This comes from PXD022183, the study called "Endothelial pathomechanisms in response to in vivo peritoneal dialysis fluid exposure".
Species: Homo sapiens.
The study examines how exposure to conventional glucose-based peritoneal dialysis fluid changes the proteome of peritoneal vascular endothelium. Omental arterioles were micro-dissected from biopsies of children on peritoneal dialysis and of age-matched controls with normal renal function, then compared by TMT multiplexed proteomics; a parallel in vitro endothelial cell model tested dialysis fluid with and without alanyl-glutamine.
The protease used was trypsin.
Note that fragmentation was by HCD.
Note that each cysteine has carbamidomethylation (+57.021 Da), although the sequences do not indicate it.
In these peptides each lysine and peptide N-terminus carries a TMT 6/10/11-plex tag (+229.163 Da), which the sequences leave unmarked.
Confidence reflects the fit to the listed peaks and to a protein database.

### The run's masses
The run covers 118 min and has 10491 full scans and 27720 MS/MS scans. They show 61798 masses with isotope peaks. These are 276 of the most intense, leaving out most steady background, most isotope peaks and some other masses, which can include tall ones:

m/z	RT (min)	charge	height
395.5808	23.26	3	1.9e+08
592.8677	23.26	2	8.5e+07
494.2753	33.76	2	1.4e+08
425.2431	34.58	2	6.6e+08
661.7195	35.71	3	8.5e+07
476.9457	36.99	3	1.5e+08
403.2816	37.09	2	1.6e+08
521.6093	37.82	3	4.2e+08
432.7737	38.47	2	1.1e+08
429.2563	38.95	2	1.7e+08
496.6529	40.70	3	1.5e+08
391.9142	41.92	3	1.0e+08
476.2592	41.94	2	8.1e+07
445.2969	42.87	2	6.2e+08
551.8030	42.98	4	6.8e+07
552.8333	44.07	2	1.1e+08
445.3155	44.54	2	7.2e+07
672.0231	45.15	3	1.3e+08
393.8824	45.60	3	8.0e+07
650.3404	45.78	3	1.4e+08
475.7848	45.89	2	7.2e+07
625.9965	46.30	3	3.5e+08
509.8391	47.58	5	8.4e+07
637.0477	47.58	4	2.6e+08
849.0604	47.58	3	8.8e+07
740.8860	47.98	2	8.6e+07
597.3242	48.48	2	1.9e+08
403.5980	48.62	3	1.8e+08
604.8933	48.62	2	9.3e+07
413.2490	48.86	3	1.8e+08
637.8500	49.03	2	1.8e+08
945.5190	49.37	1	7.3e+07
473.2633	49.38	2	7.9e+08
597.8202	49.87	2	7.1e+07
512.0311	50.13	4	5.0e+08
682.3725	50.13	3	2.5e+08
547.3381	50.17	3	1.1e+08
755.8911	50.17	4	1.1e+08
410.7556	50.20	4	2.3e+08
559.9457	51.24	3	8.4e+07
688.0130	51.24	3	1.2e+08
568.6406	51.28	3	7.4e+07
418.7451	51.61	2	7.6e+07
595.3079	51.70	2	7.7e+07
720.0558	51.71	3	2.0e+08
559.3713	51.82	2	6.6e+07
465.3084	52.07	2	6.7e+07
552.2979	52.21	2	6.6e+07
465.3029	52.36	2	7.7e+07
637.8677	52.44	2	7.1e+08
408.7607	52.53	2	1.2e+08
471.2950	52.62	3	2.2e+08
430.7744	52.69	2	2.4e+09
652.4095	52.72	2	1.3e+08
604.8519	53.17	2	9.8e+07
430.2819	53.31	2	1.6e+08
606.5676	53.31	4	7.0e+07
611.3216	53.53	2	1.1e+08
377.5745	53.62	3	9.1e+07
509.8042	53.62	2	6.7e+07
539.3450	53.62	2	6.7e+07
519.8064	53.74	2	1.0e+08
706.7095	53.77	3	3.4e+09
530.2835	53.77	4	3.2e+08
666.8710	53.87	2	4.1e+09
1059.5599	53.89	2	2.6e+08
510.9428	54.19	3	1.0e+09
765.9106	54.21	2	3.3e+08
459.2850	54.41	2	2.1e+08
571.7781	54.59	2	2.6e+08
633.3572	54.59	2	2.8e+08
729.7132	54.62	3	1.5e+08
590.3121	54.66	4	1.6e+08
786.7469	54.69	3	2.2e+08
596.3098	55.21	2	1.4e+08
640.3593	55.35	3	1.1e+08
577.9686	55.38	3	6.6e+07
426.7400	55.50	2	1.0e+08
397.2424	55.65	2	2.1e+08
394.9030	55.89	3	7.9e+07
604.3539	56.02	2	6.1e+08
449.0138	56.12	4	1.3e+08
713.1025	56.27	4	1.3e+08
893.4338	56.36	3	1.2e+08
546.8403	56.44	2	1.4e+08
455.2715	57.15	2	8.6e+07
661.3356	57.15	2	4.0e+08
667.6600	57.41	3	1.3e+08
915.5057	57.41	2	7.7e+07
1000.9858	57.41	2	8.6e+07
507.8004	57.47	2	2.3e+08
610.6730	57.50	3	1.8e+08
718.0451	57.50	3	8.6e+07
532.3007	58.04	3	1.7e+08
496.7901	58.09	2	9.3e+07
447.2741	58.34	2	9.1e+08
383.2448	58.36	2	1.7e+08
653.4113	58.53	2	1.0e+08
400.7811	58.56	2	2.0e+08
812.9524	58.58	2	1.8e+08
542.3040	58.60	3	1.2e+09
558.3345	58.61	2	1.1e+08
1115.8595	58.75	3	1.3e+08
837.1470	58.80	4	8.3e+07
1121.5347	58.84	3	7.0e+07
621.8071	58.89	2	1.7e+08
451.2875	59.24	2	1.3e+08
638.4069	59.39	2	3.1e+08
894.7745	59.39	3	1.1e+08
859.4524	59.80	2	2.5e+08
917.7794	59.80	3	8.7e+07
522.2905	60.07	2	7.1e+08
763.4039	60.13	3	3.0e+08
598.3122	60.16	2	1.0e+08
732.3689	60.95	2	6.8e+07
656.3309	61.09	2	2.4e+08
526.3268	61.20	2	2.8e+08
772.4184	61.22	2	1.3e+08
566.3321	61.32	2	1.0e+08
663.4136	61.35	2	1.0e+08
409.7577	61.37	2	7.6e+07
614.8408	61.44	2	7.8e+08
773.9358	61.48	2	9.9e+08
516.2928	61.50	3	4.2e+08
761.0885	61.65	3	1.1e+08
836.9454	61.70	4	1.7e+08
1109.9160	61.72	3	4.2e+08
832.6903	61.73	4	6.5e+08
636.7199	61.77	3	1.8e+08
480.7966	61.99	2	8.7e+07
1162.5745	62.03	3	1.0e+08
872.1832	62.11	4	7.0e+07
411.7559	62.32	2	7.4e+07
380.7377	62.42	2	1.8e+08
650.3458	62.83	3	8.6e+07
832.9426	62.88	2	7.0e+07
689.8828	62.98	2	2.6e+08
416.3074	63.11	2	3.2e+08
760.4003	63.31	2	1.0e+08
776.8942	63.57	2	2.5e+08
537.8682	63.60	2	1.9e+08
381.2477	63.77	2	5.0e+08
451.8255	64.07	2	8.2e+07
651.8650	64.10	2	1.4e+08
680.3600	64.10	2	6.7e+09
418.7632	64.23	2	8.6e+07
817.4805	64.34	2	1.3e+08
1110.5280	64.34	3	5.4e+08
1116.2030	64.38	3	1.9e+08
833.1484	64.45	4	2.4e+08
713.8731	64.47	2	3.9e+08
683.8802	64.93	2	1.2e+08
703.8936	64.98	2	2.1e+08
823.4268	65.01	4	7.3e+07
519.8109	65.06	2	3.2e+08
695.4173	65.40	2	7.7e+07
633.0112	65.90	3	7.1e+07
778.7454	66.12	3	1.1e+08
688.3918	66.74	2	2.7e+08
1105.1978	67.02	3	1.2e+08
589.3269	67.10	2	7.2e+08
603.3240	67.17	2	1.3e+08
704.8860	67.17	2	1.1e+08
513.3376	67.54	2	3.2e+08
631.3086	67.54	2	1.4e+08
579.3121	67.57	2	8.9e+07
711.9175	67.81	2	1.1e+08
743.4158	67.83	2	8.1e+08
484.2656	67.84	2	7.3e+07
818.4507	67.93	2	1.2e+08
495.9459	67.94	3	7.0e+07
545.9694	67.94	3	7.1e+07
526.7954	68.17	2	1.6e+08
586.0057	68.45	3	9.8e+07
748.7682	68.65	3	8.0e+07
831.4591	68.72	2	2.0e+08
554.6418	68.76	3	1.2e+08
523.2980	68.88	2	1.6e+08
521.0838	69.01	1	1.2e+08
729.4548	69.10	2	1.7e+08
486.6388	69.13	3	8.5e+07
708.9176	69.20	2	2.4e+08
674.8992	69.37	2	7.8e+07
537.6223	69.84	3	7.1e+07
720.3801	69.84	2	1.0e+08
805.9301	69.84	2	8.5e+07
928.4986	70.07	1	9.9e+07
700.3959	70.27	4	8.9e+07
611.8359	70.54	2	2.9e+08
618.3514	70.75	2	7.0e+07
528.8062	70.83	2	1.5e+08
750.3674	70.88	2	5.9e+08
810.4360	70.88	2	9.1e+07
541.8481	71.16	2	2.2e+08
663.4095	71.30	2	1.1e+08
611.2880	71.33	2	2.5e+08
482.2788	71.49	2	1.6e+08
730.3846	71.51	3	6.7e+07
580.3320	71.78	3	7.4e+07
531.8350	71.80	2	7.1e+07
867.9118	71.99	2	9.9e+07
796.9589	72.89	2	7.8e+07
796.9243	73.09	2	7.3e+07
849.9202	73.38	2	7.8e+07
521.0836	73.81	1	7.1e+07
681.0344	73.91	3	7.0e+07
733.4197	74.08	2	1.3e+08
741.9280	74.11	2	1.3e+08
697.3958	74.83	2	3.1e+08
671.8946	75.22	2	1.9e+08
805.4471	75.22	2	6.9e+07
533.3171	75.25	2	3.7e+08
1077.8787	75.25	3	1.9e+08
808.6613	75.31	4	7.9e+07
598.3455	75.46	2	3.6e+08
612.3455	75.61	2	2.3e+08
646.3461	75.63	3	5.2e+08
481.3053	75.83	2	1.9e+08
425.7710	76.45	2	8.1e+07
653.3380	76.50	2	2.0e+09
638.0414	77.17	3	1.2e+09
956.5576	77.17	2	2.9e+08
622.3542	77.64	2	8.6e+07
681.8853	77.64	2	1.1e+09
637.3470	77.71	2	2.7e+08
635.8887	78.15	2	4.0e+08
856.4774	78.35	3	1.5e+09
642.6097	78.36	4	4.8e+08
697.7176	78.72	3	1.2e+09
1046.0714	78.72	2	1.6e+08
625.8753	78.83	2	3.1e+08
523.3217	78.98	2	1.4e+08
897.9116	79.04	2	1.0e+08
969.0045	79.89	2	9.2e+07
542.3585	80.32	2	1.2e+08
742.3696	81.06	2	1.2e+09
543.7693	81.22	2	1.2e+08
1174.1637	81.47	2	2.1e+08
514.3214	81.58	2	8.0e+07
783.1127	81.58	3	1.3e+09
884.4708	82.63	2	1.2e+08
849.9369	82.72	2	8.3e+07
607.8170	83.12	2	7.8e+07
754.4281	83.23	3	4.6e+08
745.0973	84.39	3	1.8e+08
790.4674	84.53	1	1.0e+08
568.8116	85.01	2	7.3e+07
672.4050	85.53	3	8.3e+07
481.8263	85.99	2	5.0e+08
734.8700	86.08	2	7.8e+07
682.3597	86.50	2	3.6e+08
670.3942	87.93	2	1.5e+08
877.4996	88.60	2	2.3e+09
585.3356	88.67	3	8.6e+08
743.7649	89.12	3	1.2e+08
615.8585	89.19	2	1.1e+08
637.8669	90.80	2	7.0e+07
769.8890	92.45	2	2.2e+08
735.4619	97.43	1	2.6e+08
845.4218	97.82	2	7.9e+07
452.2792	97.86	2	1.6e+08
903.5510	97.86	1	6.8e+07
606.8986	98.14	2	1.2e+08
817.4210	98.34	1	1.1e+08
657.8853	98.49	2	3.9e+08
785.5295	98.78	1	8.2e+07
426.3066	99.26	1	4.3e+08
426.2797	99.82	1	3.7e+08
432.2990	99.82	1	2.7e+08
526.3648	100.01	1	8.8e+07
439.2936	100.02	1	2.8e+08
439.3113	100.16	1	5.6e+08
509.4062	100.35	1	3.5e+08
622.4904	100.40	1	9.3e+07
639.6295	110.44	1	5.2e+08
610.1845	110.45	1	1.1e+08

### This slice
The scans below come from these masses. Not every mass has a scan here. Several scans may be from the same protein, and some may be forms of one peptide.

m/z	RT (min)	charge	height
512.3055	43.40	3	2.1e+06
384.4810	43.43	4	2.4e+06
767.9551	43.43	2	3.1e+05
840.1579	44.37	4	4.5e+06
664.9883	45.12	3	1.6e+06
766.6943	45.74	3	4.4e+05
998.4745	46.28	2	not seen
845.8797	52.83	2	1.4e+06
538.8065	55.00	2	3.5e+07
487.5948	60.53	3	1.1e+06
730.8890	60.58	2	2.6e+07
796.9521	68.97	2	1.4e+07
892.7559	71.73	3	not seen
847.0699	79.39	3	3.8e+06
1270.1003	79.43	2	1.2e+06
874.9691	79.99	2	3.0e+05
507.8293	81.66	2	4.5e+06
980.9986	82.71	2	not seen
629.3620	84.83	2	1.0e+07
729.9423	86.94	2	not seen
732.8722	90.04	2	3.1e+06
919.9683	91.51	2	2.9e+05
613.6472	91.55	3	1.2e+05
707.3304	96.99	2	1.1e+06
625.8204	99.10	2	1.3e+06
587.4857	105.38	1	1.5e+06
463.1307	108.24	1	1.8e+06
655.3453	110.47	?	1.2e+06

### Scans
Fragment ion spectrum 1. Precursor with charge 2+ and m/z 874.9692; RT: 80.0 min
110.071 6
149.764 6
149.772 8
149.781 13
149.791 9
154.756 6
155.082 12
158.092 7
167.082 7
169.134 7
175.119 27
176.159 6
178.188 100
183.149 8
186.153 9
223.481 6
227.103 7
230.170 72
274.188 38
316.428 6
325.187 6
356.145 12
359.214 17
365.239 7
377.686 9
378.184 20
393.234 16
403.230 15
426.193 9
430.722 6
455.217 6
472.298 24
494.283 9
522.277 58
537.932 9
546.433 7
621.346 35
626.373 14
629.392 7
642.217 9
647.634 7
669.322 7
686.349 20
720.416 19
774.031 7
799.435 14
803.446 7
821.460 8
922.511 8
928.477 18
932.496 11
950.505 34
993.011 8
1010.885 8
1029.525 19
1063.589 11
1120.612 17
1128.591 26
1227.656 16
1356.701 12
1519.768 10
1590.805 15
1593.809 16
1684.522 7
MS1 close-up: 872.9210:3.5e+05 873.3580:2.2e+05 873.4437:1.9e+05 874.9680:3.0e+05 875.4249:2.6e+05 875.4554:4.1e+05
Suggested sequence: YEVVTELGPEEVR
Probability: 99%
From: Phospholipase DDHD1 (DDHD1, Q8NEL9)
Ions assigned:
* 155.082 = int. GP
* 158.092 = y1-NH3
* 175.119 = y1
* 227.103 = int. PE
* 230.170 = cleaved tag
* 274.188 = y2
* 356.145 = int. PEE
* 365.239 = a1
* 393.234 = b1
* 403.230 = y3
* 455.217 = int. PEEV
* 494.283 = a2
* 522.277 = b2
* 621.346 = b3
* 669.322 = y6-NH3
* 686.349 = y6
* 720.416 = b4
* 799.435 = y7
* 803.446 = b5-H2O
* 821.460 = b5
* 922.511 = a6
* 928.477 = y8
* 932.496 = b6-H2O
* 950.505 = b6
* 1029.525 = y9
* 1063.589 = b7
* 1120.612 = b8
* 1128.591 = y10
* 1227.656 = y11
* 1356.701 = y12

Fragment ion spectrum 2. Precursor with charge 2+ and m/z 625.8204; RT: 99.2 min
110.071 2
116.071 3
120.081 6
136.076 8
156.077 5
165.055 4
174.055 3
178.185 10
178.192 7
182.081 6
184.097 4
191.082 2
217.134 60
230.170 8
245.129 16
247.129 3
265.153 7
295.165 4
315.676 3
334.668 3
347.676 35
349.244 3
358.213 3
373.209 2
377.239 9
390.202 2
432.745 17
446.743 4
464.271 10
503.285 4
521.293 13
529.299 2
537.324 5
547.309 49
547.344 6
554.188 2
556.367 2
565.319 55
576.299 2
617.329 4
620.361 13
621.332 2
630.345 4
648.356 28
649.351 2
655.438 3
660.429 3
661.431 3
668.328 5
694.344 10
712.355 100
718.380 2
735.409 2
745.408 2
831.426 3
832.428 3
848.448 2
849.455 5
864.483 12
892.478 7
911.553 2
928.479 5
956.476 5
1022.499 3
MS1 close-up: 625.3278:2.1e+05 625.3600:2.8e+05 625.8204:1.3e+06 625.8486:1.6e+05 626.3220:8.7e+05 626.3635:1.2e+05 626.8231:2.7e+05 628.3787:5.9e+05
Suggested sequence: FSTM[Oxidation]PFLY
Probability: 90%
Could also be: FSTM[Oxidation]PFIY 10%
From: Collagen alpha-2(IV) chain (COL4A2, P08572) (or a close relative)
Ions assigned under the best match:
* 120.081 = imm. F
* 136.076 = imm. Y
* 182.081 = y1
* 217.134 = int. PF-CO
* 230.170 = cleaved tag
* 245.129 = int. PF
* 295.165 = y2
* 349.244 = a1
* 358.213 = int. PFL
* 377.239 = b1
* 464.271 = b2
* 537.324 = a3
* 547.309 = b3-H2O
* 565.319 = b3
* 648.356 = b4-CH4SO
* 694.344 = b4-H2O
* 712.355 = b4
* 745.408 = b5-CH4SO
* 892.478 = b6-CH4SO
* 928.479 = a6
* 956.476 = b6

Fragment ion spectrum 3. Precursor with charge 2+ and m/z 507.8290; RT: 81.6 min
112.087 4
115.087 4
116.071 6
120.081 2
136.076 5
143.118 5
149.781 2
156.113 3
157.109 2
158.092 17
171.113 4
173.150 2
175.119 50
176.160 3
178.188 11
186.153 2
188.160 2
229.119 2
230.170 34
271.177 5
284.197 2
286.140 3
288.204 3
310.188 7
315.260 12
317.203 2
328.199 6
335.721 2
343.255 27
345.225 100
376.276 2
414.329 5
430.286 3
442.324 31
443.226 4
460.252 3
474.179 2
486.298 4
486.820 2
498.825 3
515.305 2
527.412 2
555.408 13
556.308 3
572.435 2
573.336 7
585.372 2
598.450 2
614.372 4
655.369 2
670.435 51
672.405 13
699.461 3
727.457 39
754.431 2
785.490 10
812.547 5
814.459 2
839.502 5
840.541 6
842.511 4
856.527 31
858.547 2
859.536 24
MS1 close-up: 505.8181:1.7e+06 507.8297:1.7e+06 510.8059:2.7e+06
Suggested sequence: LVIDGLR
Probability: 85%
Could also be: IVIDGLR 15%
From: Laminin subunit alpha-4 (LAMA4, Q16363) (or a close relative)
Ions assigned under the best match:
* 112.087 = imm. R-NH3
* 143.118 = int. GL-CO
* 157.109 = y1-H2O
* 158.092 = y1-NH3
* 171.113 = int. GL
* 175.119 = y1
* 229.119 = int. ID
* 230.170 = cleaved tag
* 271.177 = y2-NH3
* 286.140 = int. IDG
* 288.204 = y2
* 315.260 = a1
* 328.199 = y3-NH3
* 343.255 = b1
* 345.225 = y3
* 414.329 = a2
* 442.324 = b2
* 443.226 = y4-NH3
* 460.252 = y4
* 498.825 = precursor-H2O^2+
* 527.412 = a3
* 555.408 = b3
* 556.308 = y5-NH3
* 573.336 = y5
* 670.435 = b4
* 672.405 = y6
* 699.461 = a5
* 727.457 = b5
* 812.547 = a6
* 840.541 = b6

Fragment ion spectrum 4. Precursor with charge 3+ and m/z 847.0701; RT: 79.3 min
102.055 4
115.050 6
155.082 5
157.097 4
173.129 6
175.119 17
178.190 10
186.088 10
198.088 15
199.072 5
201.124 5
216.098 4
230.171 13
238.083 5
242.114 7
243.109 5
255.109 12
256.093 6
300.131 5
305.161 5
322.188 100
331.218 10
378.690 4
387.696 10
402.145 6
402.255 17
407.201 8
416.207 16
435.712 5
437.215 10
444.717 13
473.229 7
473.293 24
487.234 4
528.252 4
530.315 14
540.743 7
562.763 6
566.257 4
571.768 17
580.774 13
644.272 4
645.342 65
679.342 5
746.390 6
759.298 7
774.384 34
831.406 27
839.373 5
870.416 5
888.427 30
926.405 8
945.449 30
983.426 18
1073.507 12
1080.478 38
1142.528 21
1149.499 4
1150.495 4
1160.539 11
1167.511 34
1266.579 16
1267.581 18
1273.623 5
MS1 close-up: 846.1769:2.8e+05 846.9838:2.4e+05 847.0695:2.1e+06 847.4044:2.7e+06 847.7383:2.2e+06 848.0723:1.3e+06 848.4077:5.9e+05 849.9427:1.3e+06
Suggested sequence: TAAGDEGGGQSLVSPGSCLEDFR
Probability: 99%
From: Collagen alpha-2(IV) chain (COL4A2, P08572)
Ions assigned:
* 102.055 = imm. E
* 115.050 = int. GG
* 155.082 = int. PG
* 173.129 = int. SL-CO
* 175.119 = y1
* 186.088 = int. GQ
* 198.088 = int. QS-H2O
* 201.124 = int. SL
* 216.098 = int. QS
* 230.171 = cleaved tag
* 242.114 = int. SPG
* 243.109 = int. GGQ
* 300.131 = int. GGGQ
* 305.161 = y2-NH3
* 322.188 = y2
* 331.218 = b1
* 402.145 = int. PGSC
* 402.255 = b2
* 437.215 = y3
* 473.293 = b3
* 530.315 = b4
* 540.743 = y9^2+
* 566.257 = y4
* 644.272 = int. PGSCLE
* 645.342 = b5
* 679.342 = y5
* 746.390 = a6
* 774.384 = b6
* 831.406 = b7
* 839.373 = y6
* 870.416 = b8-H2O
* 888.427 = b8
* 926.405 = y7
* 945.449 = b9
* 983.426 = y8
* 1073.507 = b10
* 1080.478 = y9
* 1142.528 = b11-H2O
* 1149.499 = y10-H2O
* 1150.495 = y10-NH3
* 1160.539 = b11
* 1167.511 = y10
* 1266.579 = y11
* 1267.581 = y11 isotope
* 1273.623 = b12

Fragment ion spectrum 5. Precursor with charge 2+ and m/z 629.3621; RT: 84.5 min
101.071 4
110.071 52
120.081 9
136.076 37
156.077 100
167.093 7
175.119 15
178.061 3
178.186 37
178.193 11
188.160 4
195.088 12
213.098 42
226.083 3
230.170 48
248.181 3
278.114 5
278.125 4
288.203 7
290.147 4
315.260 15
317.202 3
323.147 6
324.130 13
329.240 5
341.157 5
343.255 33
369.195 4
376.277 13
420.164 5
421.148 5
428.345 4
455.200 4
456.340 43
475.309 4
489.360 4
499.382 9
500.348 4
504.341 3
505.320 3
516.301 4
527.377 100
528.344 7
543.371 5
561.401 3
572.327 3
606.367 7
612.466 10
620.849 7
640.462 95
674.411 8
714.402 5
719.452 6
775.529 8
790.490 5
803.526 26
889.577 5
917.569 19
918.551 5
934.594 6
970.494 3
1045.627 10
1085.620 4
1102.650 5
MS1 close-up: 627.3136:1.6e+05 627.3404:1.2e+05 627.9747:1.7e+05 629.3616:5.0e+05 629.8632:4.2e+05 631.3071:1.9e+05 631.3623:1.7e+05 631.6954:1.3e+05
Suggested sequence: LLALYNQGH
Probability: 99%
From: Synaptic vesicle membrane protein VAT-1 homolog (VAT1, Q99536)
Ions assigned:
* 101.071 = imm. Q
* 110.071 = imm. H
* 136.076 = imm. Y
* 156.077 = y1
* 195.088 = y2-H2O
* 213.098 = y2
* 230.170 = cleaved tag
* 278.114 = int. YN
* 315.260 = a1
* 323.147 = y3-H2O
* 324.130 = y3-NH3
* 341.157 = y3
* 343.255 = b1
* 428.345 = a2
* 455.200 = y4
* 456.340 = b2
* 499.382 = a3
* 527.377 = b3
* 612.466 = a4
* 620.849 = precursor-NH3^2+
* 640.462 = b4
* 775.529 = a5
* 803.526 = b5
* 889.577 = a6
* 917.569 = b6
* 1045.627 = b7
* 1085.620 = b8-NH3
* 1102.650 = b8

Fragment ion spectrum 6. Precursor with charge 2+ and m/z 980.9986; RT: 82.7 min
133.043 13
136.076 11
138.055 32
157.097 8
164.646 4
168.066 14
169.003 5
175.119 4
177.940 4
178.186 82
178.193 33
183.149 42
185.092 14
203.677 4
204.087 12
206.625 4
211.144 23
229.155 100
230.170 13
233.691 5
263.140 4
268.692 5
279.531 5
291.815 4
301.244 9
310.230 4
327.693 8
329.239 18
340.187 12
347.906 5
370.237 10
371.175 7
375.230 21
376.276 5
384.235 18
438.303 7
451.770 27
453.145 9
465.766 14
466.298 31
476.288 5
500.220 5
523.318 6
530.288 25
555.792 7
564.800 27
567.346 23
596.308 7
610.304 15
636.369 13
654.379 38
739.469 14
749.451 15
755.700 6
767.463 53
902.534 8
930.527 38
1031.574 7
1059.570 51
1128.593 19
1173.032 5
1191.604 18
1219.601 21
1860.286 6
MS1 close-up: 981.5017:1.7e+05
Suggested sequence: VHTSLYECPIESSPL
Probability: 99%
From: Laminin subunit alpha-4 (LAMA4, Q16363)
Ions assigned:
* 133.043 = imm. C(cam)
* 136.076 = imm. Y
* 157.097 = int. SP-CO
* 185.092 = int. SP
* 211.144 = y2-H2O
* 229.155 = y2
* 230.170 = cleaved tag
* 301.244 = a1
* 329.239 = b1
* 340.187 = int. PIE
* 371.175 = int. CPI
* 438.303 = a2
* 453.145 = int. YEC
* 466.298 = b2
* 500.220 = int. ECPI
* 530.288 = b7^2+
* 567.346 = b3
* 610.304 = b8^2+
* 636.369 = b4-H2O
* 654.379 = b4
* 739.469 = a5
* 749.451 = b5-H2O
* 767.463 = b5
* 902.534 = a6
* 930.527 = b6
* 1031.574 = a7
* 1059.570 = b7
* 1191.604 = a8
* 1219.601 = b8

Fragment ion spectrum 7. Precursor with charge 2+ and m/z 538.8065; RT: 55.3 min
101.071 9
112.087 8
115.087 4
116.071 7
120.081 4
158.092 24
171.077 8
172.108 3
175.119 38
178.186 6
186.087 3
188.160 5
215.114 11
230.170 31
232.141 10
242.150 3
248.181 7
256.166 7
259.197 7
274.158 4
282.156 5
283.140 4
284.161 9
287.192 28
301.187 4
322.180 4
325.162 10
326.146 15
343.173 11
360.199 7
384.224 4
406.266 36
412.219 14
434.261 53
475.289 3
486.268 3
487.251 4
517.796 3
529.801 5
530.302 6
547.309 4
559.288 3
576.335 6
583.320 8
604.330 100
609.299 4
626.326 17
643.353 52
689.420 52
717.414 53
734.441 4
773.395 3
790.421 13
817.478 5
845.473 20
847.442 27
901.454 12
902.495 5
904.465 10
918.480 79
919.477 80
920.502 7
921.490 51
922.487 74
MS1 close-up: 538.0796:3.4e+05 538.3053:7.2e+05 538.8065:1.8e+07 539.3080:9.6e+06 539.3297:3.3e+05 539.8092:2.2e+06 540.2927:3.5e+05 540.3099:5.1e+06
Suggested sequence: GFP[Oxidation]GLQGR
Probability: 80%
Could also be: GFP[Oxidation]GIQGR 10%
From: Collagen alpha-2(IV) chain (COL4A2, P08572) (or a close relative)
Ions assigned under the best match:
* 101.071 = imm. Q
* 112.087 = imm. R-NH3
* 120.081 = imm. F
* 158.092 = y1-NH3
* 171.077 = int. P[Oxidation]G
* 175.119 = y1
* 186.087 = int. QG
* 215.114 = y2-NH3
* 230.170 = cleaved tag
* 232.141 = y2
* 242.150 = int. LQ
* 259.197 = a1
* 284.161 = int. P[Oxidation]GL
* 287.192 = b1
* 322.180 = y6^2+
* 343.173 = y3-NH3
* 360.199 = y3
* 406.266 = a2
* 412.219 = int. P[Oxidation]GLQ
* 434.261 = b2
* 529.801 = precursor-H2O^2+
* 530.302 = y5
* 547.309 = b3
* 576.335 = a4
* 604.330 = b4
* 626.326 = y6-NH3
* 643.353 = y6
* 689.420 = a5
* 717.414 = b5
* 773.395 = y7-NH3
* 790.421 = y7
* 817.478 = a6
* 845.473 = b6
* 902.495 = b7

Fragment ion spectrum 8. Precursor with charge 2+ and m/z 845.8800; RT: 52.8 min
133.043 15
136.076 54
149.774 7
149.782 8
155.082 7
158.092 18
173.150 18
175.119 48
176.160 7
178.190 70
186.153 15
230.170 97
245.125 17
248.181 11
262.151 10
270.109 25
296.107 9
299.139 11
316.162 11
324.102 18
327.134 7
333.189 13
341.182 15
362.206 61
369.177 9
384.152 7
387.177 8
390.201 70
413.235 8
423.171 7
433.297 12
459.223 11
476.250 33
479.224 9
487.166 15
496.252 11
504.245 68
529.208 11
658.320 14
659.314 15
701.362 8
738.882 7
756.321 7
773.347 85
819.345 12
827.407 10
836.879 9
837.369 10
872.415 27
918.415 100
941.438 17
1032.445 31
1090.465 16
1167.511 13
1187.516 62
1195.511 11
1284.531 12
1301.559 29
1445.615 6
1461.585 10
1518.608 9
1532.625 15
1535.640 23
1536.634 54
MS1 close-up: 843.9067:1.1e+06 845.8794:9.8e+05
Suggested sequence: CNPGDVCYYASR
Probability: 99%
From: Collagen alpha-2(IV) chain (COL4A2, P08572)
Ions assigned:
* 133.043 = imm. C(cam)
* 136.076 = imm. Y
* 155.082 = int. PG
* 158.092 = y1-NH3
* 175.119 = y1
* 230.170 = cleaved tag
* 245.125 = y2-NH3
* 262.151 = y2
* 270.109 = int. PGD
* 296.107 = int. CY-CO
* 299.139 = int. YY-CO
* 316.162 = y3-NH3
* 324.102 = int. CY
* 327.134 = int. YY
* 333.189 = y3
* 362.206 = a1
* 369.177 = int. PGDV
* 384.152 = int. NPGD
* 390.201 = b1
* 423.171 = int. VCY
* 476.250 = a2
* 479.224 = y4-NH3
* 487.166 = int. CYY
* 496.252 = y4
* 504.245 = b2
* 529.208 = int. PGDVC
* 658.320 = b4
* 659.314 = y5
* 756.321 = b5-NH3
* 773.347 = b5
* 819.345 = y6
* 836.879 = precursor-H2O^2+
* 837.369 = precursor-NH3^2+
* 872.415 = b6
* 918.415 = y7
* 1032.445 = b7
* 1090.465 = y9
* 1167.511 = a8
* 1187.516 = y10
* 1195.511 = b8
* 1284.531 = y11-NH3
* 1301.559 = y11

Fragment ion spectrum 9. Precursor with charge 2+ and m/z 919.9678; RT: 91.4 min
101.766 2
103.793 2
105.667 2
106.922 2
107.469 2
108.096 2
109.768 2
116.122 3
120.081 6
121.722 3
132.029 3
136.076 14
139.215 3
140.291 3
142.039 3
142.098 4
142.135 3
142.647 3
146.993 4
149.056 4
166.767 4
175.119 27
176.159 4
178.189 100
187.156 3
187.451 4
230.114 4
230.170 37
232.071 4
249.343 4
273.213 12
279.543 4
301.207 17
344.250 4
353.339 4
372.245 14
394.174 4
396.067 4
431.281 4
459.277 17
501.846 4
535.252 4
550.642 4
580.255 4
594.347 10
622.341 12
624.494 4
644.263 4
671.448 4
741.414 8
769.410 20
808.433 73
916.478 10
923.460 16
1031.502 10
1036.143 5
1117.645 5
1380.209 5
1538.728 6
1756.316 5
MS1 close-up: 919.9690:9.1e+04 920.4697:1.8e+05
Suggested sequence: AASYFFDGSGYAVVR
Probability: 99%
From: Laminin subunit alpha-4 (LAMA4, Q16363)
Ions assigned:
* 120.081 = imm. F
* 136.076 = imm. Y
* 175.119 = y1
* 230.170 = cleaved tag
* 273.213 = a1
* 301.207 = b1
* 344.250 = a2
* 372.245 = b2
* 431.281 = a3
* 459.277 = b3
* 594.347 = a4
* 622.341 = b4
* 741.414 = a5
* 769.410 = b5
* 808.433 = y8
* 916.478 = b6
* 923.460 = y9
* 1031.502 = b7
* 1538.728 = y14

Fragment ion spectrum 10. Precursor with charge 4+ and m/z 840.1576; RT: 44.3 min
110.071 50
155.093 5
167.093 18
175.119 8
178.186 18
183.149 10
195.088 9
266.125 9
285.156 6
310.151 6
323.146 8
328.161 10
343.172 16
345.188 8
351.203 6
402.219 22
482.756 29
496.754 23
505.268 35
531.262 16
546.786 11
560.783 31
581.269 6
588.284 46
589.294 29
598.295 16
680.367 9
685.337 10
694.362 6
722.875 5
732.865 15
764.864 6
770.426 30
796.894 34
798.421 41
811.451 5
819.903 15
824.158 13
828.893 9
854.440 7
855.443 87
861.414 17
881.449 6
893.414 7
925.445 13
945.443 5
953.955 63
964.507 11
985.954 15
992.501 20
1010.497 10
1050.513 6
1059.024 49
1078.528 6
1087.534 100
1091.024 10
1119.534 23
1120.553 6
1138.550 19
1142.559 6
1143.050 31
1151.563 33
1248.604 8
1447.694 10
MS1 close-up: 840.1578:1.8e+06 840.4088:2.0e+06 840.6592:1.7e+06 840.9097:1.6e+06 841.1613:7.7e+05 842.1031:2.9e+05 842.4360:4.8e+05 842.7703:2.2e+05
Suggested sequence: GDEGPIGHQGPIGQEGAP[Oxidation]GRP[Oxidation]GSP[Oxidation]GLP[Oxidation]GM[Oxidation]P[Oxidation]GR
Probability: 70%
From: Collagen alpha-2(IV) chain (COL4A2, P08572), if the peptide is right
Ions assigned:
* 110.071 = imm. H
* 167.093 = int. GH-CO
* 175.119 = y1
* 195.088 = int. GH
* 266.125 = int. HQ
* 323.146 = int. GHQ
* 328.161 = y3-NH3
* 345.188 = y3
* 402.219 = b2
* 496.754 = b8^2+
* 531.262 = b3
* 560.783 = b9^2+
* 588.284 = b4
* 589.294 = b10^2+
* 598.295 = y6-CH4SO
* 685.337 = b5
* 694.362 = b12^2+
* 722.875 = b13^2+
* 732.865 = y15-CH4SO^2+
* 764.864 = y15^2+
* 770.426 = a6
* 796.894 = y17-CH4SO^2+
* 798.421 = b6
* 824.158 = precursor-CH4SO^4+
* 828.893 = y17^2+
* 855.443 = b7
* 861.414 = y18-CH4SO^2+
* 881.449 = y9-CH4SO
* 893.414 = y18^2+
* 945.443 = y9
* 953.955 = y20-CH4SO^2+
* 964.507 = a8
* 985.954 = y20^2+
* 992.501 = b8
* 1059.024 = y22-CH4SO^2+
* 1087.534 = y23-CH4SO^2+
* 1091.024 = y22^2+
* 1119.534 = y23^2+
* 1120.553 = b9
* 1138.550 = y12-CH4SO

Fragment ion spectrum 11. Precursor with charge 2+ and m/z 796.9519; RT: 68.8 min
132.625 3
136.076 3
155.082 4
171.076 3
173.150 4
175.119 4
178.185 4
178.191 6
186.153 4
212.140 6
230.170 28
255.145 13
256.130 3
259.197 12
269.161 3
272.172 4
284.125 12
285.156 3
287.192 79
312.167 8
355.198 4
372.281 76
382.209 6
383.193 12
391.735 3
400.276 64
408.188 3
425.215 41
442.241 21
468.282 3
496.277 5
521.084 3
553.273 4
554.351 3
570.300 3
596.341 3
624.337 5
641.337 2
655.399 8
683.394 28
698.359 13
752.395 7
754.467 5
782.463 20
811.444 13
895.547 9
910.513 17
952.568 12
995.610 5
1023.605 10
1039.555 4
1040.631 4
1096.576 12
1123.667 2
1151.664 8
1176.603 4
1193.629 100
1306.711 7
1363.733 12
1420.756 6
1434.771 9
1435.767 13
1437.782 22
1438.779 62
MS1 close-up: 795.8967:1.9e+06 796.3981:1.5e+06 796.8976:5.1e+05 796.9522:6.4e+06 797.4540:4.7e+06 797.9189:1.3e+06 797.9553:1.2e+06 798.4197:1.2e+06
Suggested sequence: GLPGEVLGAQP[Oxidation]GPR
Probability: 75%
From: Collagen alpha-2(IV) chain (COL4A2, P08572), if the peptide is right
Ions assigned:
* 155.082 = int. PG
* 171.076 = int. P[Oxidation]G
* 175.119 = y1
* 230.170 = cleaved tag
* 255.145 = y2-NH3
* 259.197 = a1
* 272.172 = y2
* 284.125 = int. PGE
* 287.192 = b1
* 312.167 = y3-NH3
* 372.281 = a2
* 383.193 = int. PGEV
* 400.276 = b2
* 425.215 = y4-NH3
* 442.241 = y4
* 496.277 = int. PGEVL
* 553.273 = y5-NH3
* 554.351 = b4
* 570.300 = y5
* 641.337 = y6
* 655.399 = a5
* 683.394 = b5
* 698.359 = y7
* 754.467 = a6
* 782.463 = b6
* 811.444 = y8
* 895.547 = b7
* 910.513 = y9
* 952.568 = b8
* 995.610 = a9
* 1023.605 = b9
* 1039.555 = y10
* 1096.576 = y11
* 1123.667 = a10
* 1151.664 = b10
* 1176.603 = y12-NH3
* 1193.629 = y12
* 1306.711 = y13

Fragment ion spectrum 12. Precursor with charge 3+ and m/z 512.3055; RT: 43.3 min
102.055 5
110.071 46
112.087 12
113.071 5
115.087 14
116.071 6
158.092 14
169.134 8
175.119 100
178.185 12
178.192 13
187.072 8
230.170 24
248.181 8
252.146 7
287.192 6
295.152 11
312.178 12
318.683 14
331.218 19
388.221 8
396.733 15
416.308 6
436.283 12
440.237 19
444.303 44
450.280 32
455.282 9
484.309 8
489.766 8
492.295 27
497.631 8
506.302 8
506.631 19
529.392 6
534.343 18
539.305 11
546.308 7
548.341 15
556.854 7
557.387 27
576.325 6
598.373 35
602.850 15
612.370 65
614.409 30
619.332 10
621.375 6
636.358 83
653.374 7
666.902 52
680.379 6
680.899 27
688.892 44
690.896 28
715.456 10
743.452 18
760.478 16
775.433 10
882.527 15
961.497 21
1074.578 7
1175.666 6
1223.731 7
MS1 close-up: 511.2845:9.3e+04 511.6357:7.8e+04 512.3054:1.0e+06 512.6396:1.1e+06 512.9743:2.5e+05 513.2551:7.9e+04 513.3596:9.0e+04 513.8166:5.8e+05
Suggested sequence: TLLGERPVQHR
Probability: 99%
From: Macrophage-capping protein (CAPG, P40121)
Ions assigned:
* 102.055 = imm. E
* 110.071 = imm. H
* 112.087 = imm. R-NH3
* 158.092 = y1-NH3
* 175.119 = y1
* 187.072 = int. GE
* 230.170 = cleaved tag
* 295.152 = y2-NH3
* 312.178 = y2
* 318.683 = y5^2+
* 331.218 = b1
* 388.221 = y6-NH3^2+
* 396.733 = y6^2+
* 416.308 = a2
* 440.237 = y3
* 444.303 = b2
* 450.280 = b6^2+
* 489.766 = y8^2+
* 506.302 = precursor-H2O^3+
* 506.631 = precursor-NH3^3+
* 529.392 = a3
* 539.305 = y4
* 546.308 = y9^2+
* 548.341 = b8^2+
* 557.387 = b3
* 602.850 = y10^2+
* 612.370 = b9^2+
* 614.409 = b4
* 619.332 = y5-NH3
* 636.358 = y5
* 680.899 = b10^2+
* 715.456 = a5
* 743.452 = b5
* 775.433 = y6-NH3
* 882.527 = b6-NH3
* 961.497 = y8-NH3
* 1074.578 = y9-NH3
* 1223.731 = b9

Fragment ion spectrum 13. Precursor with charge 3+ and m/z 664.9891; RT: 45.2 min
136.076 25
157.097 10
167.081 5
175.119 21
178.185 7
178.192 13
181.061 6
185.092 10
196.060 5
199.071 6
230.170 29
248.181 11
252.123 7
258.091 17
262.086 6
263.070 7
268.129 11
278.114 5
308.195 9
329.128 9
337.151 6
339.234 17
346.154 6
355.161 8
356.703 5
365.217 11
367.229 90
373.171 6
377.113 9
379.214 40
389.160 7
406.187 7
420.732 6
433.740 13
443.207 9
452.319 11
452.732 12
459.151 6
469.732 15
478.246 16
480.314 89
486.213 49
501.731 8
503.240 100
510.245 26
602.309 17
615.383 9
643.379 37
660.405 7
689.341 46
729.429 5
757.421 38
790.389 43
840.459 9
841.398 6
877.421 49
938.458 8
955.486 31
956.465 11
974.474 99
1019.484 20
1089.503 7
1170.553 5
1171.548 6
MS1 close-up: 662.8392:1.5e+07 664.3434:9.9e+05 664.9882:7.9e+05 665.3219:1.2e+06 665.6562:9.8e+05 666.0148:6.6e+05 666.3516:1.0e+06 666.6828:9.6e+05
Suggested sequence: HIYNM[Oxidation]DPSTSVPCAR
Probability: 99%
From: Laminin subunit alpha-4 (LAMA4, Q16363)
Ions assigned:
* 136.076 = imm. Y
* 157.097 = int. PS-CO
* 167.081 = int. PS-H2O
* 175.119 = y1
* 185.092 = int. PS
* 230.170 = cleaved tag
* 252.123 = y4^2+
* 258.091 = int. PC
* 262.086 = int. NM[Oxidation]
* 263.070 = int. M[Oxidation]D
* 278.114 = int. YN
* 329.128 = int. PCA
* 339.234 = a1
* 367.229 = b1
* 373.171 = int. PSTS
* 377.113 = int. NM[Oxidation]D
* 379.214 = b4^2+
* 389.160 = y3-NH3
* 406.187 = y3
* 452.319 = a2
* 452.732 = b5^2+
* 480.314 = b2
* 486.213 = y4-NH3
* 501.731 = b6-NH3^2+
* 503.240 = y4
* 510.245 = b6^2+
* 602.309 = y5
* 615.383 = a3
* 643.379 = b3
* 689.341 = y6
* 729.429 = a4
* 757.421 = b4
* 790.389 = y7
* 840.459 = b5-CH4SO
* 877.421 = y8
* 955.486 = b6-CH4SO
* 956.465 = y9-H2O
* 974.474 = y9
* 1019.484 = b6
* 1089.503 = y10

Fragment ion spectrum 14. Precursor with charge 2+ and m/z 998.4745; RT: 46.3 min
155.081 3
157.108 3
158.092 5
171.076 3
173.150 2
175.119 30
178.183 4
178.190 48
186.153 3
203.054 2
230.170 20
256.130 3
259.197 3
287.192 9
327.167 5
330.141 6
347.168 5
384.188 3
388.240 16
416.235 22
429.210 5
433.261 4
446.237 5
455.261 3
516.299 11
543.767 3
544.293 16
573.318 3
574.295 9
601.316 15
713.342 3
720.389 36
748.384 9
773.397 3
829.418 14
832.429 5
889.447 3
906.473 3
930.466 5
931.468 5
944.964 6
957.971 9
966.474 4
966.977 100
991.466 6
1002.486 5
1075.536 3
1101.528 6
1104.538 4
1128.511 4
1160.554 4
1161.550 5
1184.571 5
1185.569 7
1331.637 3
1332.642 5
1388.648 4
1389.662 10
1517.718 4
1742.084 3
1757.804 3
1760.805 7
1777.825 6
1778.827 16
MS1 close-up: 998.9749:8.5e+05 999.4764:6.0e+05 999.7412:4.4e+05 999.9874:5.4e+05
Suggested sequence: GEQGFM[Oxidation]GNTGPTGAVGDR
Probability: 99%
From: Collagen alpha-2(IV) chain (COL4A2, P08572)
Ions assigned:
* 157.108 = y1-H2O
* 158.092 = y1-NH3
* 175.119 = y1
* 230.170 = cleaved tag
* 256.130 = int. TGP
* 259.197 = a1
* 287.192 = b1
* 327.167 = int. PTGA
* 330.141 = y3-NH3
* 347.168 = y3
* 388.240 = a2
* 416.235 = b2
* 429.210 = y4-NH3
* 446.237 = y4
* 516.299 = a3
* 544.293 = b3
* 573.318 = a4
* 574.295 = y6
* 601.316 = b4
* 720.389 = a5
* 748.384 = b5
* 829.418 = y9
* 930.466 = y10
* 931.468 = y10 isotope
* 966.474 = precursor-CH4SO^2+
* 1002.486 = b8-CH4SO
* 1101.528 = y12
* 1160.554 = b10-CH4SO
* 1161.550 = b10-CH4SO isotope
* 1184.571 = y13-CH4SO
* 1185.569 = y13-CH4SO isotope
* 1331.637 = y14-CH4SO
* 1388.648 = y15-CH4SO

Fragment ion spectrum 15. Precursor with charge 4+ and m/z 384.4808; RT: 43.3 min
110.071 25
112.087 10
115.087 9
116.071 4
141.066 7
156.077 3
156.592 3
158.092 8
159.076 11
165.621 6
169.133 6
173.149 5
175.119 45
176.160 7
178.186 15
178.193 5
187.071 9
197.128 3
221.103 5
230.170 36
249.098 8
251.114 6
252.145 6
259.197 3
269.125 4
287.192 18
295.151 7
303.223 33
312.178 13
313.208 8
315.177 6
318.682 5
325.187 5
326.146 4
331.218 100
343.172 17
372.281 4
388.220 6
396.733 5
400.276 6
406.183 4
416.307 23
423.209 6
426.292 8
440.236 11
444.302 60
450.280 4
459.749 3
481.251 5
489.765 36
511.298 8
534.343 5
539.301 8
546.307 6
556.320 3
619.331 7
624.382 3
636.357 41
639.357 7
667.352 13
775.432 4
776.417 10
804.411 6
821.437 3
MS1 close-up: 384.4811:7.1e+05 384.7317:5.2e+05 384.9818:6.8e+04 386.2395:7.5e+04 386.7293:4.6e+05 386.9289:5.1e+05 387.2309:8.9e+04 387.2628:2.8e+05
Same neutral mass as scan 12, in a different charge state and at about the same time. The peaks in common include scan 12's y2, y3, y4, y5, y5^2+, y6^2+, y8^2+ and y9^2+.
Suggested sequence: TLLGERPVQHR
Probability: 99%
From: Macrophage-capping protein (CAPG, P40121)
Ions assigned:
* 110.071 = imm. H
* 112.087 = imm. R-NH3
* 156.592 = y2^2+
* 158.092 = y1-NH3
* 159.076 = int. GE-CO
* 169.133 = int. PV-CO
* 175.119 = y1
* 187.071 = int. GE
* 197.128 = int. PV
* 230.170 = cleaved tag
* 295.151 = y2-NH3
* 303.223 = a1
* 312.178 = y2
* 318.682 = y5^2+
* 325.187 = int. PVQ
* 331.218 = b1
* 343.172 = int. GER
* 388.220 = y6-NH3^2+
* 396.733 = y6^2+
* 416.307 = a2
* 423.209 = y3-NH3
* 426.292 = b2-H2O
* 440.236 = y3
* 444.302 = b2
* 450.280 = b6^2+
* 481.251 = y8-NH3^2+
* 489.765 = y8^2+
* 539.301 = y4
* 546.307 = y9^2+
* 619.331 = y5-NH3
* 636.357 = y5
* 775.432 = y6-NH3

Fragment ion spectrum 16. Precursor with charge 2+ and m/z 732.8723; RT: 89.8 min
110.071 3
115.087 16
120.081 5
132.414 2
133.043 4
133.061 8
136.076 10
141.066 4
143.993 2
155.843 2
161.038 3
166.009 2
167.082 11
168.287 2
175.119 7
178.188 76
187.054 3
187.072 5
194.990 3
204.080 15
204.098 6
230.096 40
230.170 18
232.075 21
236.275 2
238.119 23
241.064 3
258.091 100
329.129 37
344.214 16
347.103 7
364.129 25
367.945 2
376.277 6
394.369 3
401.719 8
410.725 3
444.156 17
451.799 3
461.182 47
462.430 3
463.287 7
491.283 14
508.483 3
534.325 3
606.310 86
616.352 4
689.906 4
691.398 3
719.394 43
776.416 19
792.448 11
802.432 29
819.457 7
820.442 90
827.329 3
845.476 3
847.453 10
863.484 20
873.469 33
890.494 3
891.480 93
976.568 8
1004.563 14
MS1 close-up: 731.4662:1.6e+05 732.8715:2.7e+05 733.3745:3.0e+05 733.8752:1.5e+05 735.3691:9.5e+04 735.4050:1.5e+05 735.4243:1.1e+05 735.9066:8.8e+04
Suggested sequence: NFDLTAIPCAN
Probability: 99%
From: Acetyl-CoA carboxylase 1 (ACACA, Q13085)
Ions assigned:
* 120.081 = imm. F
* 133.043 = imm. C(cam)
* 133.061 = y1
* 187.072 = y2-NH3
* 204.080 = int. CA-CO
* 204.098 = y2
* 230.096 = int. PC-CO
* 230.170 = cleaved tag
* 232.075 = int. CA
* 258.091 = int. PC
* 329.129 = int. PCA
* 344.214 = b1
* 347.103 = y3-NH3
* 364.129 = y3
* 444.156 = y4-NH3
* 461.182 = y4
* 463.287 = a2
* 491.283 = b2
* 606.310 = b3
* 691.398 = a4
* 719.394 = b4
* 792.448 = a5
* 802.432 = b5-H2O
* 820.442 = b5
* 863.484 = a6
* 873.469 = b6-H2O
* 891.480 = b6
* 976.568 = a7
* 1004.563 = b7

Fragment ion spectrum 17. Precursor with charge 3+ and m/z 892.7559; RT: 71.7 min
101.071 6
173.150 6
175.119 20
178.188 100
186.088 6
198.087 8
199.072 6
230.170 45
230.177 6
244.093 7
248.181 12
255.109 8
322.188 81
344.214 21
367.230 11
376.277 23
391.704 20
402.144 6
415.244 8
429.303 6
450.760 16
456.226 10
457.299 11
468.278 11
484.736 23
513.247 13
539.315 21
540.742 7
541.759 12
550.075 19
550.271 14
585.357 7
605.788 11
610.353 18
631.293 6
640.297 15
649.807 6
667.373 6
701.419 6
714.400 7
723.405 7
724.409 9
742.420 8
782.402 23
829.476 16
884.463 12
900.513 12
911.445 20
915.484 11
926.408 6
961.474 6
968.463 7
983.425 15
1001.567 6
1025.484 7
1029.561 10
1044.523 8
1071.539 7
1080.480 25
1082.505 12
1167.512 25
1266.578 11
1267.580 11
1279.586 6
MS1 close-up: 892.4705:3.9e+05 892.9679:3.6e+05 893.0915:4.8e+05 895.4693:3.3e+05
Compared with scan 4, this peptide measures about 137.06 Da heavier. Recurring here: that scan's y1, y2, y7, y8, y9, y9^2+, y10 and y11. Shifted by that mass: scan 4's b1 to 468.278 (b2 here), b2 to 539.315 (b3 here), b3 to 610.353 (b4 here), b4 to 667.373 (b5 here), b5 to 782.402 (b6 here).
Suggested sequence: HTAAGDEGGGQSLVSPGSCLEDFR
Probability: 99%
From: Collagen alpha-2(IV) chain (COL4A2, P08572)
Ions assigned:
* 101.071 = imm. Q
* 175.119 = y1
* 186.088 = int. GQ
* 230.170 = cleaved tag
* 244.093 = int. AGD
* 322.188 = y2
* 367.230 = b1
* 391.704 = b6^2+
* 402.144 = int. PGSC
* 456.226 = b7^2+
* 468.278 = b2
* 484.736 = b8^2+
* 513.247 = b9^2+
* 539.315 = b3
* 540.742 = y9^2+
* 541.759 = b10^2+
* 605.788 = b11^2+
* 610.353 = b4
* 640.297 = b12-H2O^2+
* 667.373 = b5
* 782.402 = b6
* 911.445 = b7
* 926.408 = y7
* 968.463 = b8
* 983.425 = y8
* 1025.484 = b9
* 1080.480 = y9
* 1082.505 = b10
* 1167.512 = y10
* 1266.578 = y11
* 1267.580 = y11 isotope
* 1279.586 = b12-H2O

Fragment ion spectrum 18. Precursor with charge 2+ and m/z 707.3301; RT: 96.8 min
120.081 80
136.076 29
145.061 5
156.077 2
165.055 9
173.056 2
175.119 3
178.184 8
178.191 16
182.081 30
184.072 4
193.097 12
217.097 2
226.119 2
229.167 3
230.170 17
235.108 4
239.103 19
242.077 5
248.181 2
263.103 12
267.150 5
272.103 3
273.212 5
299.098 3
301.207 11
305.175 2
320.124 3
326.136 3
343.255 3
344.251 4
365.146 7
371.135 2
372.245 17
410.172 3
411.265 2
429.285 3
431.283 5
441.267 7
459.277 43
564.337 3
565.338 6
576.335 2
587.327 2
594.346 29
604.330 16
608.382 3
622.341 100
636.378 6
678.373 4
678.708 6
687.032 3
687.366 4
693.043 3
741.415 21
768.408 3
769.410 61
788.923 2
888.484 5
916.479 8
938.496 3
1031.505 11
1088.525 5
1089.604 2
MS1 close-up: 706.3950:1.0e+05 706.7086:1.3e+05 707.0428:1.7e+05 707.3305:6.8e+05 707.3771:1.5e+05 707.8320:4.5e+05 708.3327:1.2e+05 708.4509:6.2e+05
Against scan 9, the neutral mass is about 425.28 Da lighter. The peaks in common include scan 9's b1, b2, b3, b4, b5, b6 and b7.
Suggested sequence: AASYFFDGSGY
Probability: 99%
From: Laminin subunit alpha-4 (LAMA4, Q16363)
Ions assigned:
* 120.081 = imm. F
* 136.076 = imm. Y
* 145.061 = int. GS
* 173.056 = int. DG
* 182.081 = y1
* 230.170 = cleaved tag
* 235.108 = int. FD-CO
* 239.103 = y2
* 263.103 = int. FD
* 273.212 = a1
* 301.207 = b1
* 320.124 = int. FDG
* 326.136 = y3
* 344.251 = a2
* 365.146 = y4-H2O
* 372.245 = b2
* 410.172 = int. FFD
* 431.283 = a3
* 441.267 = b3-H2O
* 459.277 = b3
* 594.346 = a4
* 604.330 = b4-H2O
* 622.341 = b4
* 741.415 = a5
* 769.410 = b5
* 888.484 = a6
* 916.479 = b6
* 1031.505 = b7
* 1088.525 = b8

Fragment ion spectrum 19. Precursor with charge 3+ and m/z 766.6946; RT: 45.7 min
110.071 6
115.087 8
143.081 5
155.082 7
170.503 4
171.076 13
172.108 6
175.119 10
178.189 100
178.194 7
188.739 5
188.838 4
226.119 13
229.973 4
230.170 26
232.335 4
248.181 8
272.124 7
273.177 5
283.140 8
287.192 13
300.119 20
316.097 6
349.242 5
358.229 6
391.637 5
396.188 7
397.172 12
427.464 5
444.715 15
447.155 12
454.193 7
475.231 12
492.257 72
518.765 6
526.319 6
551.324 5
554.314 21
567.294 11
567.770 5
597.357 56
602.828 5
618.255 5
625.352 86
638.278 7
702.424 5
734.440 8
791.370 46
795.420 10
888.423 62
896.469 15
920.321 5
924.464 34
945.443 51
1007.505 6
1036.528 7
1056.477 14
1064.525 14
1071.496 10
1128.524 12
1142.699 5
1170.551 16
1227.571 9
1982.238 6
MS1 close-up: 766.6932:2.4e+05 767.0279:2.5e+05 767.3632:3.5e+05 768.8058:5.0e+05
Suggested sequence: GPP[Oxidation]GAP[Oxidation]GEM[Oxidation]GPQGPP[Oxidation]GEP[Oxidation]GFR
Probability: 70%
From: Collagen alpha-2(IV) chain (COL4A2, P08572), if the peptide is right
Ions assigned:
* 143.081 = int. P[Oxidation]G-CO
* 155.082 = int. GP
* 171.076 = int. P[Oxidation]G
* 175.119 = y1
* 226.119 = int. PQ
* 230.170 = cleaved tag
* 283.140 = int. GPQ
* 287.192 = b1
* 300.119 = int. P[Oxidation]GE
* 396.188 = y7^2+
* 397.172 = int. PP[Oxidation]GE
* 444.715 = y8^2+
* 447.155 = int. P[Oxidation]GEM[Oxidation]
* 475.231 = y4-NH3
* 492.257 = y4
* 526.319 = a4
* 554.314 = b4
* 597.357 = a5
* 625.352 = b5
* 791.370 = y7
* 795.420 = b7
* 888.423 = y8
* 896.469 = a8
* 924.464 = b8
* 945.443 = y9
* 1007.505 = b9-CH4SO
* 1056.477 = y10-NH3
* 1064.525 = b10-CH4SO
* 1071.496 = b9
* 1128.524 = b10
* 1170.551 = y11
* 1227.571 = y12

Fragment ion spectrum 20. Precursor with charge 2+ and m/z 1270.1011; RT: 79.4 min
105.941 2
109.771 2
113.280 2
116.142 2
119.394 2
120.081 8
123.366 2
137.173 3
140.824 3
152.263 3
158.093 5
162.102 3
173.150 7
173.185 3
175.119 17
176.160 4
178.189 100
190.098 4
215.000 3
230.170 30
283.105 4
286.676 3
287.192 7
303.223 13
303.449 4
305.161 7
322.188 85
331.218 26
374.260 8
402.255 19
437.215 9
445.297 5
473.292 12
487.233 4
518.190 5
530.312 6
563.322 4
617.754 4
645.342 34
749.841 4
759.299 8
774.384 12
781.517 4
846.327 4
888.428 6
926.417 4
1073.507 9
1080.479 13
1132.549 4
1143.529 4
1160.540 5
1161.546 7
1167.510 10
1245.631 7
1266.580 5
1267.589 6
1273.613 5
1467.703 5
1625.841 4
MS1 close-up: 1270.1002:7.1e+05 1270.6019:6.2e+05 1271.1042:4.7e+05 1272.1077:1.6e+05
Same neutral mass as scan 4, in a different charge state and at about the same time. Shared peaks include scan 4's b11, b12, y1, y2, y3, y9, y10 and y11.
Suggested sequence: TAAGDEGGGQSLVSPGSCLEDFR
Probability: 99%
From: Collagen alpha-2(IV) chain (COL4A2, P08572)
Ions assigned:
* 120.081 = imm. F
* 158.093 = y1-NH3
* 175.119 = y1
* 230.170 = cleaved tag
* 303.223 = a1
* 305.161 = y2-NH3
* 322.188 = y2
* 331.218 = b1
* 374.260 = a2
* 402.255 = b2
* 437.215 = y3
* 445.297 = a3
* 473.292 = b3
* 518.190 = int. CLED
* 530.312 = b4
* 645.342 = b5
* 774.384 = b6
* 888.428 = b8
* 1073.507 = b10
* 1080.479 = y9
* 1132.549 = a11
* 1160.540 = b11
* 1161.546 = b11 isotope
* 1167.510 = y10
* 1245.631 = a12
* 1266.580 = y11
* 1267.589 = y11 isotope
* 1273.613 = b12

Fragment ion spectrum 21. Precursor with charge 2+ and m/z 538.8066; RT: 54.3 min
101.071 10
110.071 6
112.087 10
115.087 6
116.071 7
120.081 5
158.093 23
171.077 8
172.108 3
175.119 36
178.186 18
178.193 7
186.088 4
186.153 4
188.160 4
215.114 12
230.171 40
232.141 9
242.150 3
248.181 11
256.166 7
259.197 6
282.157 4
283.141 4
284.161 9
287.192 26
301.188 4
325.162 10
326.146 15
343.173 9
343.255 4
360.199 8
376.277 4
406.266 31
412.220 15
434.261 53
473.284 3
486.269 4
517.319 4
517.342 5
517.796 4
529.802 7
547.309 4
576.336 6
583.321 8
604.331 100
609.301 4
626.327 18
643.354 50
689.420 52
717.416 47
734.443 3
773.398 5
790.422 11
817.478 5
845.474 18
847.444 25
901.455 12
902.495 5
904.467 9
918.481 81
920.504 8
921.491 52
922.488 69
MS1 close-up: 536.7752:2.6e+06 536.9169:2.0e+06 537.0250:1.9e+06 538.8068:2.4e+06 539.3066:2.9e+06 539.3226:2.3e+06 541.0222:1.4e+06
Suggested sequence: GFP[Oxidation]GLQGR
Probability: 80%
Could also be: GFP[Oxidation]GIQGR 10%
From: Collagen alpha-2(IV) chain (COL4A2, P08572) (or a close relative)
Ions assigned under the best match:
* 101.071 = imm. Q
* 112.087 = imm. R-NH3
* 120.081 = imm. F
* 158.093 = y1-NH3
* 171.077 = int. P[Oxidation]G
* 175.119 = y1
* 186.088 = int. QG
* 215.114 = y2-NH3
* 230.171 = cleaved tag
* 232.141 = y2
* 242.150 = int. LQ
* 259.197 = a1
* 284.161 = int. P[Oxidation]GL
* 287.192 = b1
* 343.173 = y3-NH3
* 360.199 = y3
* 406.266 = a2
* 412.220 = int. P[Oxidation]GLQ
* 434.261 = b2
* 473.284 = y4
* 529.802 = precursor-H2O^2+
* 547.309 = b3
* 576.336 = a4
* 604.331 = b4
* 626.327 = y6-NH3
* 643.354 = y6
* 689.420 = a5
* 717.416 = b5
* 773.398 = y7-NH3
* 790.422 = y7
* 817.478 = a6
* 845.474 = b6
* 902.495 = b7

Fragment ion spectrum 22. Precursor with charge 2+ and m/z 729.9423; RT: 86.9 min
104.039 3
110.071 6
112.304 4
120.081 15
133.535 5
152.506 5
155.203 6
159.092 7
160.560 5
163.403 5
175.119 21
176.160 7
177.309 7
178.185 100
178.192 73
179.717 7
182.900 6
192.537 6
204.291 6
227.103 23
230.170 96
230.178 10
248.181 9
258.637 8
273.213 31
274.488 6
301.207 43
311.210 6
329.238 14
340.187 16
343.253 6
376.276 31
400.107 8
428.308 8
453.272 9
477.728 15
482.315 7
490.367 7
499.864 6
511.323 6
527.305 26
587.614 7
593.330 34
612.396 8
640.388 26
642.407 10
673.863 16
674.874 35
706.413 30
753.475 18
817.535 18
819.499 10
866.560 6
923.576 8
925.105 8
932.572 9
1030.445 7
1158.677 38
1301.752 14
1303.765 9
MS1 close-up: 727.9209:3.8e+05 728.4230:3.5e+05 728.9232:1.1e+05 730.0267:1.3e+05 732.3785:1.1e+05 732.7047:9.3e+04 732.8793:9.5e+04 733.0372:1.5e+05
Suggested sequence: APEILLGCK
Probability: 99%
From: Cyclin-dependent kinase 2 (CDK2, P24941)
Ions assigned:
* 230.170 = cleaved tag
* 273.213 = a1
* 301.207 = b1
* 340.187 = int. PEI
* 376.276 = y1
* 453.272 = int. PEIL
* 527.305 = b3
* 593.330 = y3
* 612.396 = a4
* 640.388 = b4
* 706.413 = y4
* 753.475 = b5
* 819.499 = y5
* 866.560 = b6
* 923.576 = b7
* 1158.677 = y8

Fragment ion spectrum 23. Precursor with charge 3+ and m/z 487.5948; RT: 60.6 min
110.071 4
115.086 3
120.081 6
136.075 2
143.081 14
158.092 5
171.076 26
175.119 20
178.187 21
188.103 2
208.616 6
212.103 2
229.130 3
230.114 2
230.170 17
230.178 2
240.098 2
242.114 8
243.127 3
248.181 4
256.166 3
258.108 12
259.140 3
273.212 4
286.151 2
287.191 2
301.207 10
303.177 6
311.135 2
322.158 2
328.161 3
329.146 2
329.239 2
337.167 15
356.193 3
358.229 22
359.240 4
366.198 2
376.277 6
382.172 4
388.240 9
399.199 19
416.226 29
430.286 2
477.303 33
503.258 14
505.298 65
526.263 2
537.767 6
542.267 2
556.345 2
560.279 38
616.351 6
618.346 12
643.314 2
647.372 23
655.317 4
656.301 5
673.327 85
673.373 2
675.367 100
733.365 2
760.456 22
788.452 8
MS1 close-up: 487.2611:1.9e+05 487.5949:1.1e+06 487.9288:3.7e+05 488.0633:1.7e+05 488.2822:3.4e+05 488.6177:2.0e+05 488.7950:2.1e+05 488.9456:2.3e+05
Suggested sequence: AGFP[Oxidation]GLP[Oxidation]GSP[Oxidation]GAR
Probability: 90%
From: Collagen alpha-2(IV) chain (COL4A2, P08572)
Ions assigned:
* 120.081 = imm. F
* 143.081 = int. P[Oxidation]G-CO
* 158.092 = y1-NH3
* 171.076 = int. P[Oxidation]G
* 175.119 = y1
* 208.616 = y4^2+
* 229.130 = y2-NH3
* 230.170 = cleaved tag
* 240.098 = int. P[Oxidation]GS-H2O
* 242.114 = int. P[Oxidation]GA
* 243.127 = y5-H2O^2+
* 258.108 = int. P[Oxidation]GS
* 273.212 = a1
* 286.151 = y3-NH3
* 301.207 = b1
* 303.177 = y3
* 328.161 = y7-H2O^2+
* 329.146 = int. SP[Oxidation]GA
* 337.167 = y7^2+
* 358.229 = b2
* 399.199 = y4-NH3
* 416.226 = y4
* 477.303 = a3
* 503.258 = y5
* 505.298 = b3
* 542.267 = y6-H2O
* 560.279 = y6
* 618.346 = b4
* 647.372 = a5
* 655.317 = y7-H2O
* 656.301 = y7-NH3
* 673.327 = y7
* 675.367 = b5
* 760.456 = a6
* 788.452 = b6

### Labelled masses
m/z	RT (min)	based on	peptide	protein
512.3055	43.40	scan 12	TLLGERPVQHR	CAPG
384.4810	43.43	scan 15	TLLGERPVQHR	CAPG
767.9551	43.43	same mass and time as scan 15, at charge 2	TLLGERPVQHR	CAPG
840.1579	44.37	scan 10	GDEGPIGHQGPIGQEGAP[Oxidation]GRP[Oxidation]GSP[Oxidation]GLP[Oxidation]GM[Oxidation]P[Oxidation]GR (uncertain)	COL4A2, if the peptide is right
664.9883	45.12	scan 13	HIYNM[Oxidation]DPSTSVPCAR	LAMA4
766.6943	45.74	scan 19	GPP[Oxidation]GAP[Oxidation]GEM[Oxidation]GPQGPP[Oxidation]GEP[Oxidation]GFR (uncertain)	COL4A2, if the peptide is right
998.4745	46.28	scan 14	GEQGFM[Oxidation]GNTGPTGAVGDR	COL4A2
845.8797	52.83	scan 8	CNPGDVCYYASR	COL4A2
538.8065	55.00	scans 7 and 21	GFP[Oxidation]GLQGR (I or L uncertain)	COL4A2 (or a close relative)
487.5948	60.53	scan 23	AGFP[Oxidation]GLP[Oxidation]GSP[Oxidation]GAR	COL4A2
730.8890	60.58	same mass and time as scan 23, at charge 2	AGFP[Oxidation]GLP[Oxidation]GSP[Oxidation]GAR	COL4A2
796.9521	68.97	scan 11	GLPGEVLGAQP[Oxidation]GPR (uncertain)	COL4A2, if the peptide is right
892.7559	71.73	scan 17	HTAAGDEGGGQSLVSPGSCLEDFR	COL4A2
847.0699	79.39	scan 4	TAAGDEGGGQSLVSPGSCLEDFR	COL4A2
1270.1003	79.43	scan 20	TAAGDEGGGQSLVSPGSCLEDFR	COL4A2
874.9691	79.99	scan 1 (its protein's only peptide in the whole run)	YEVVTELGPEEVR	DDHD1 (rests on one peptide)
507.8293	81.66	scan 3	LVIDGLR	LAMA4 (or a close relative)
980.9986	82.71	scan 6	VHTSLYECPIESSPL	LAMA4
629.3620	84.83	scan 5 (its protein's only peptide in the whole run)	LLALYNQGH	VAT1 (rests on one peptide)
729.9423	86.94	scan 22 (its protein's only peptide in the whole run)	APEILLGCK	CDK2 (rests on one peptide)
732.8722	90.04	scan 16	NFDLTAIPCAN	ACACA
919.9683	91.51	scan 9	AASYFFDGSGYAVVR	LAMA4
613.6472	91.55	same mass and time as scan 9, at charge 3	AASYFFDGSGYAVVR	LAMA4
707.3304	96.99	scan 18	AASYFFDGSGY	LAMA4
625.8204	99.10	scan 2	FSTM[Oxidation]PFLY	COL4A2 (or a close relative)
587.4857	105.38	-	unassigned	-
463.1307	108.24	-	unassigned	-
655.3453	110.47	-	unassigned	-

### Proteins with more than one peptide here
- Scans 2, 4, 7, 8, 14, 17, 20, 21 and 23: 7 peptides of Collagen alpha-2(IV) chain (COL4A2, P08572). These scans cover residues 79-86, 459-471, 1350-1367, 1541-1560 and 1628-1651 of its 1712 residues. 2 of the peptides could also come from a close relative. Scans 10, 11 and 19 may belong here too.
- Scans 3, 6, 9, 13 and 18: 5 peptides of Laminin subunit alpha-4 (LAMA4, Q16363). These scans cover residues 1023-1037, 1047-1061, 1395-1409 and 1567-1573 of its 1823 residues. 1 of the peptides could also come from a close relative.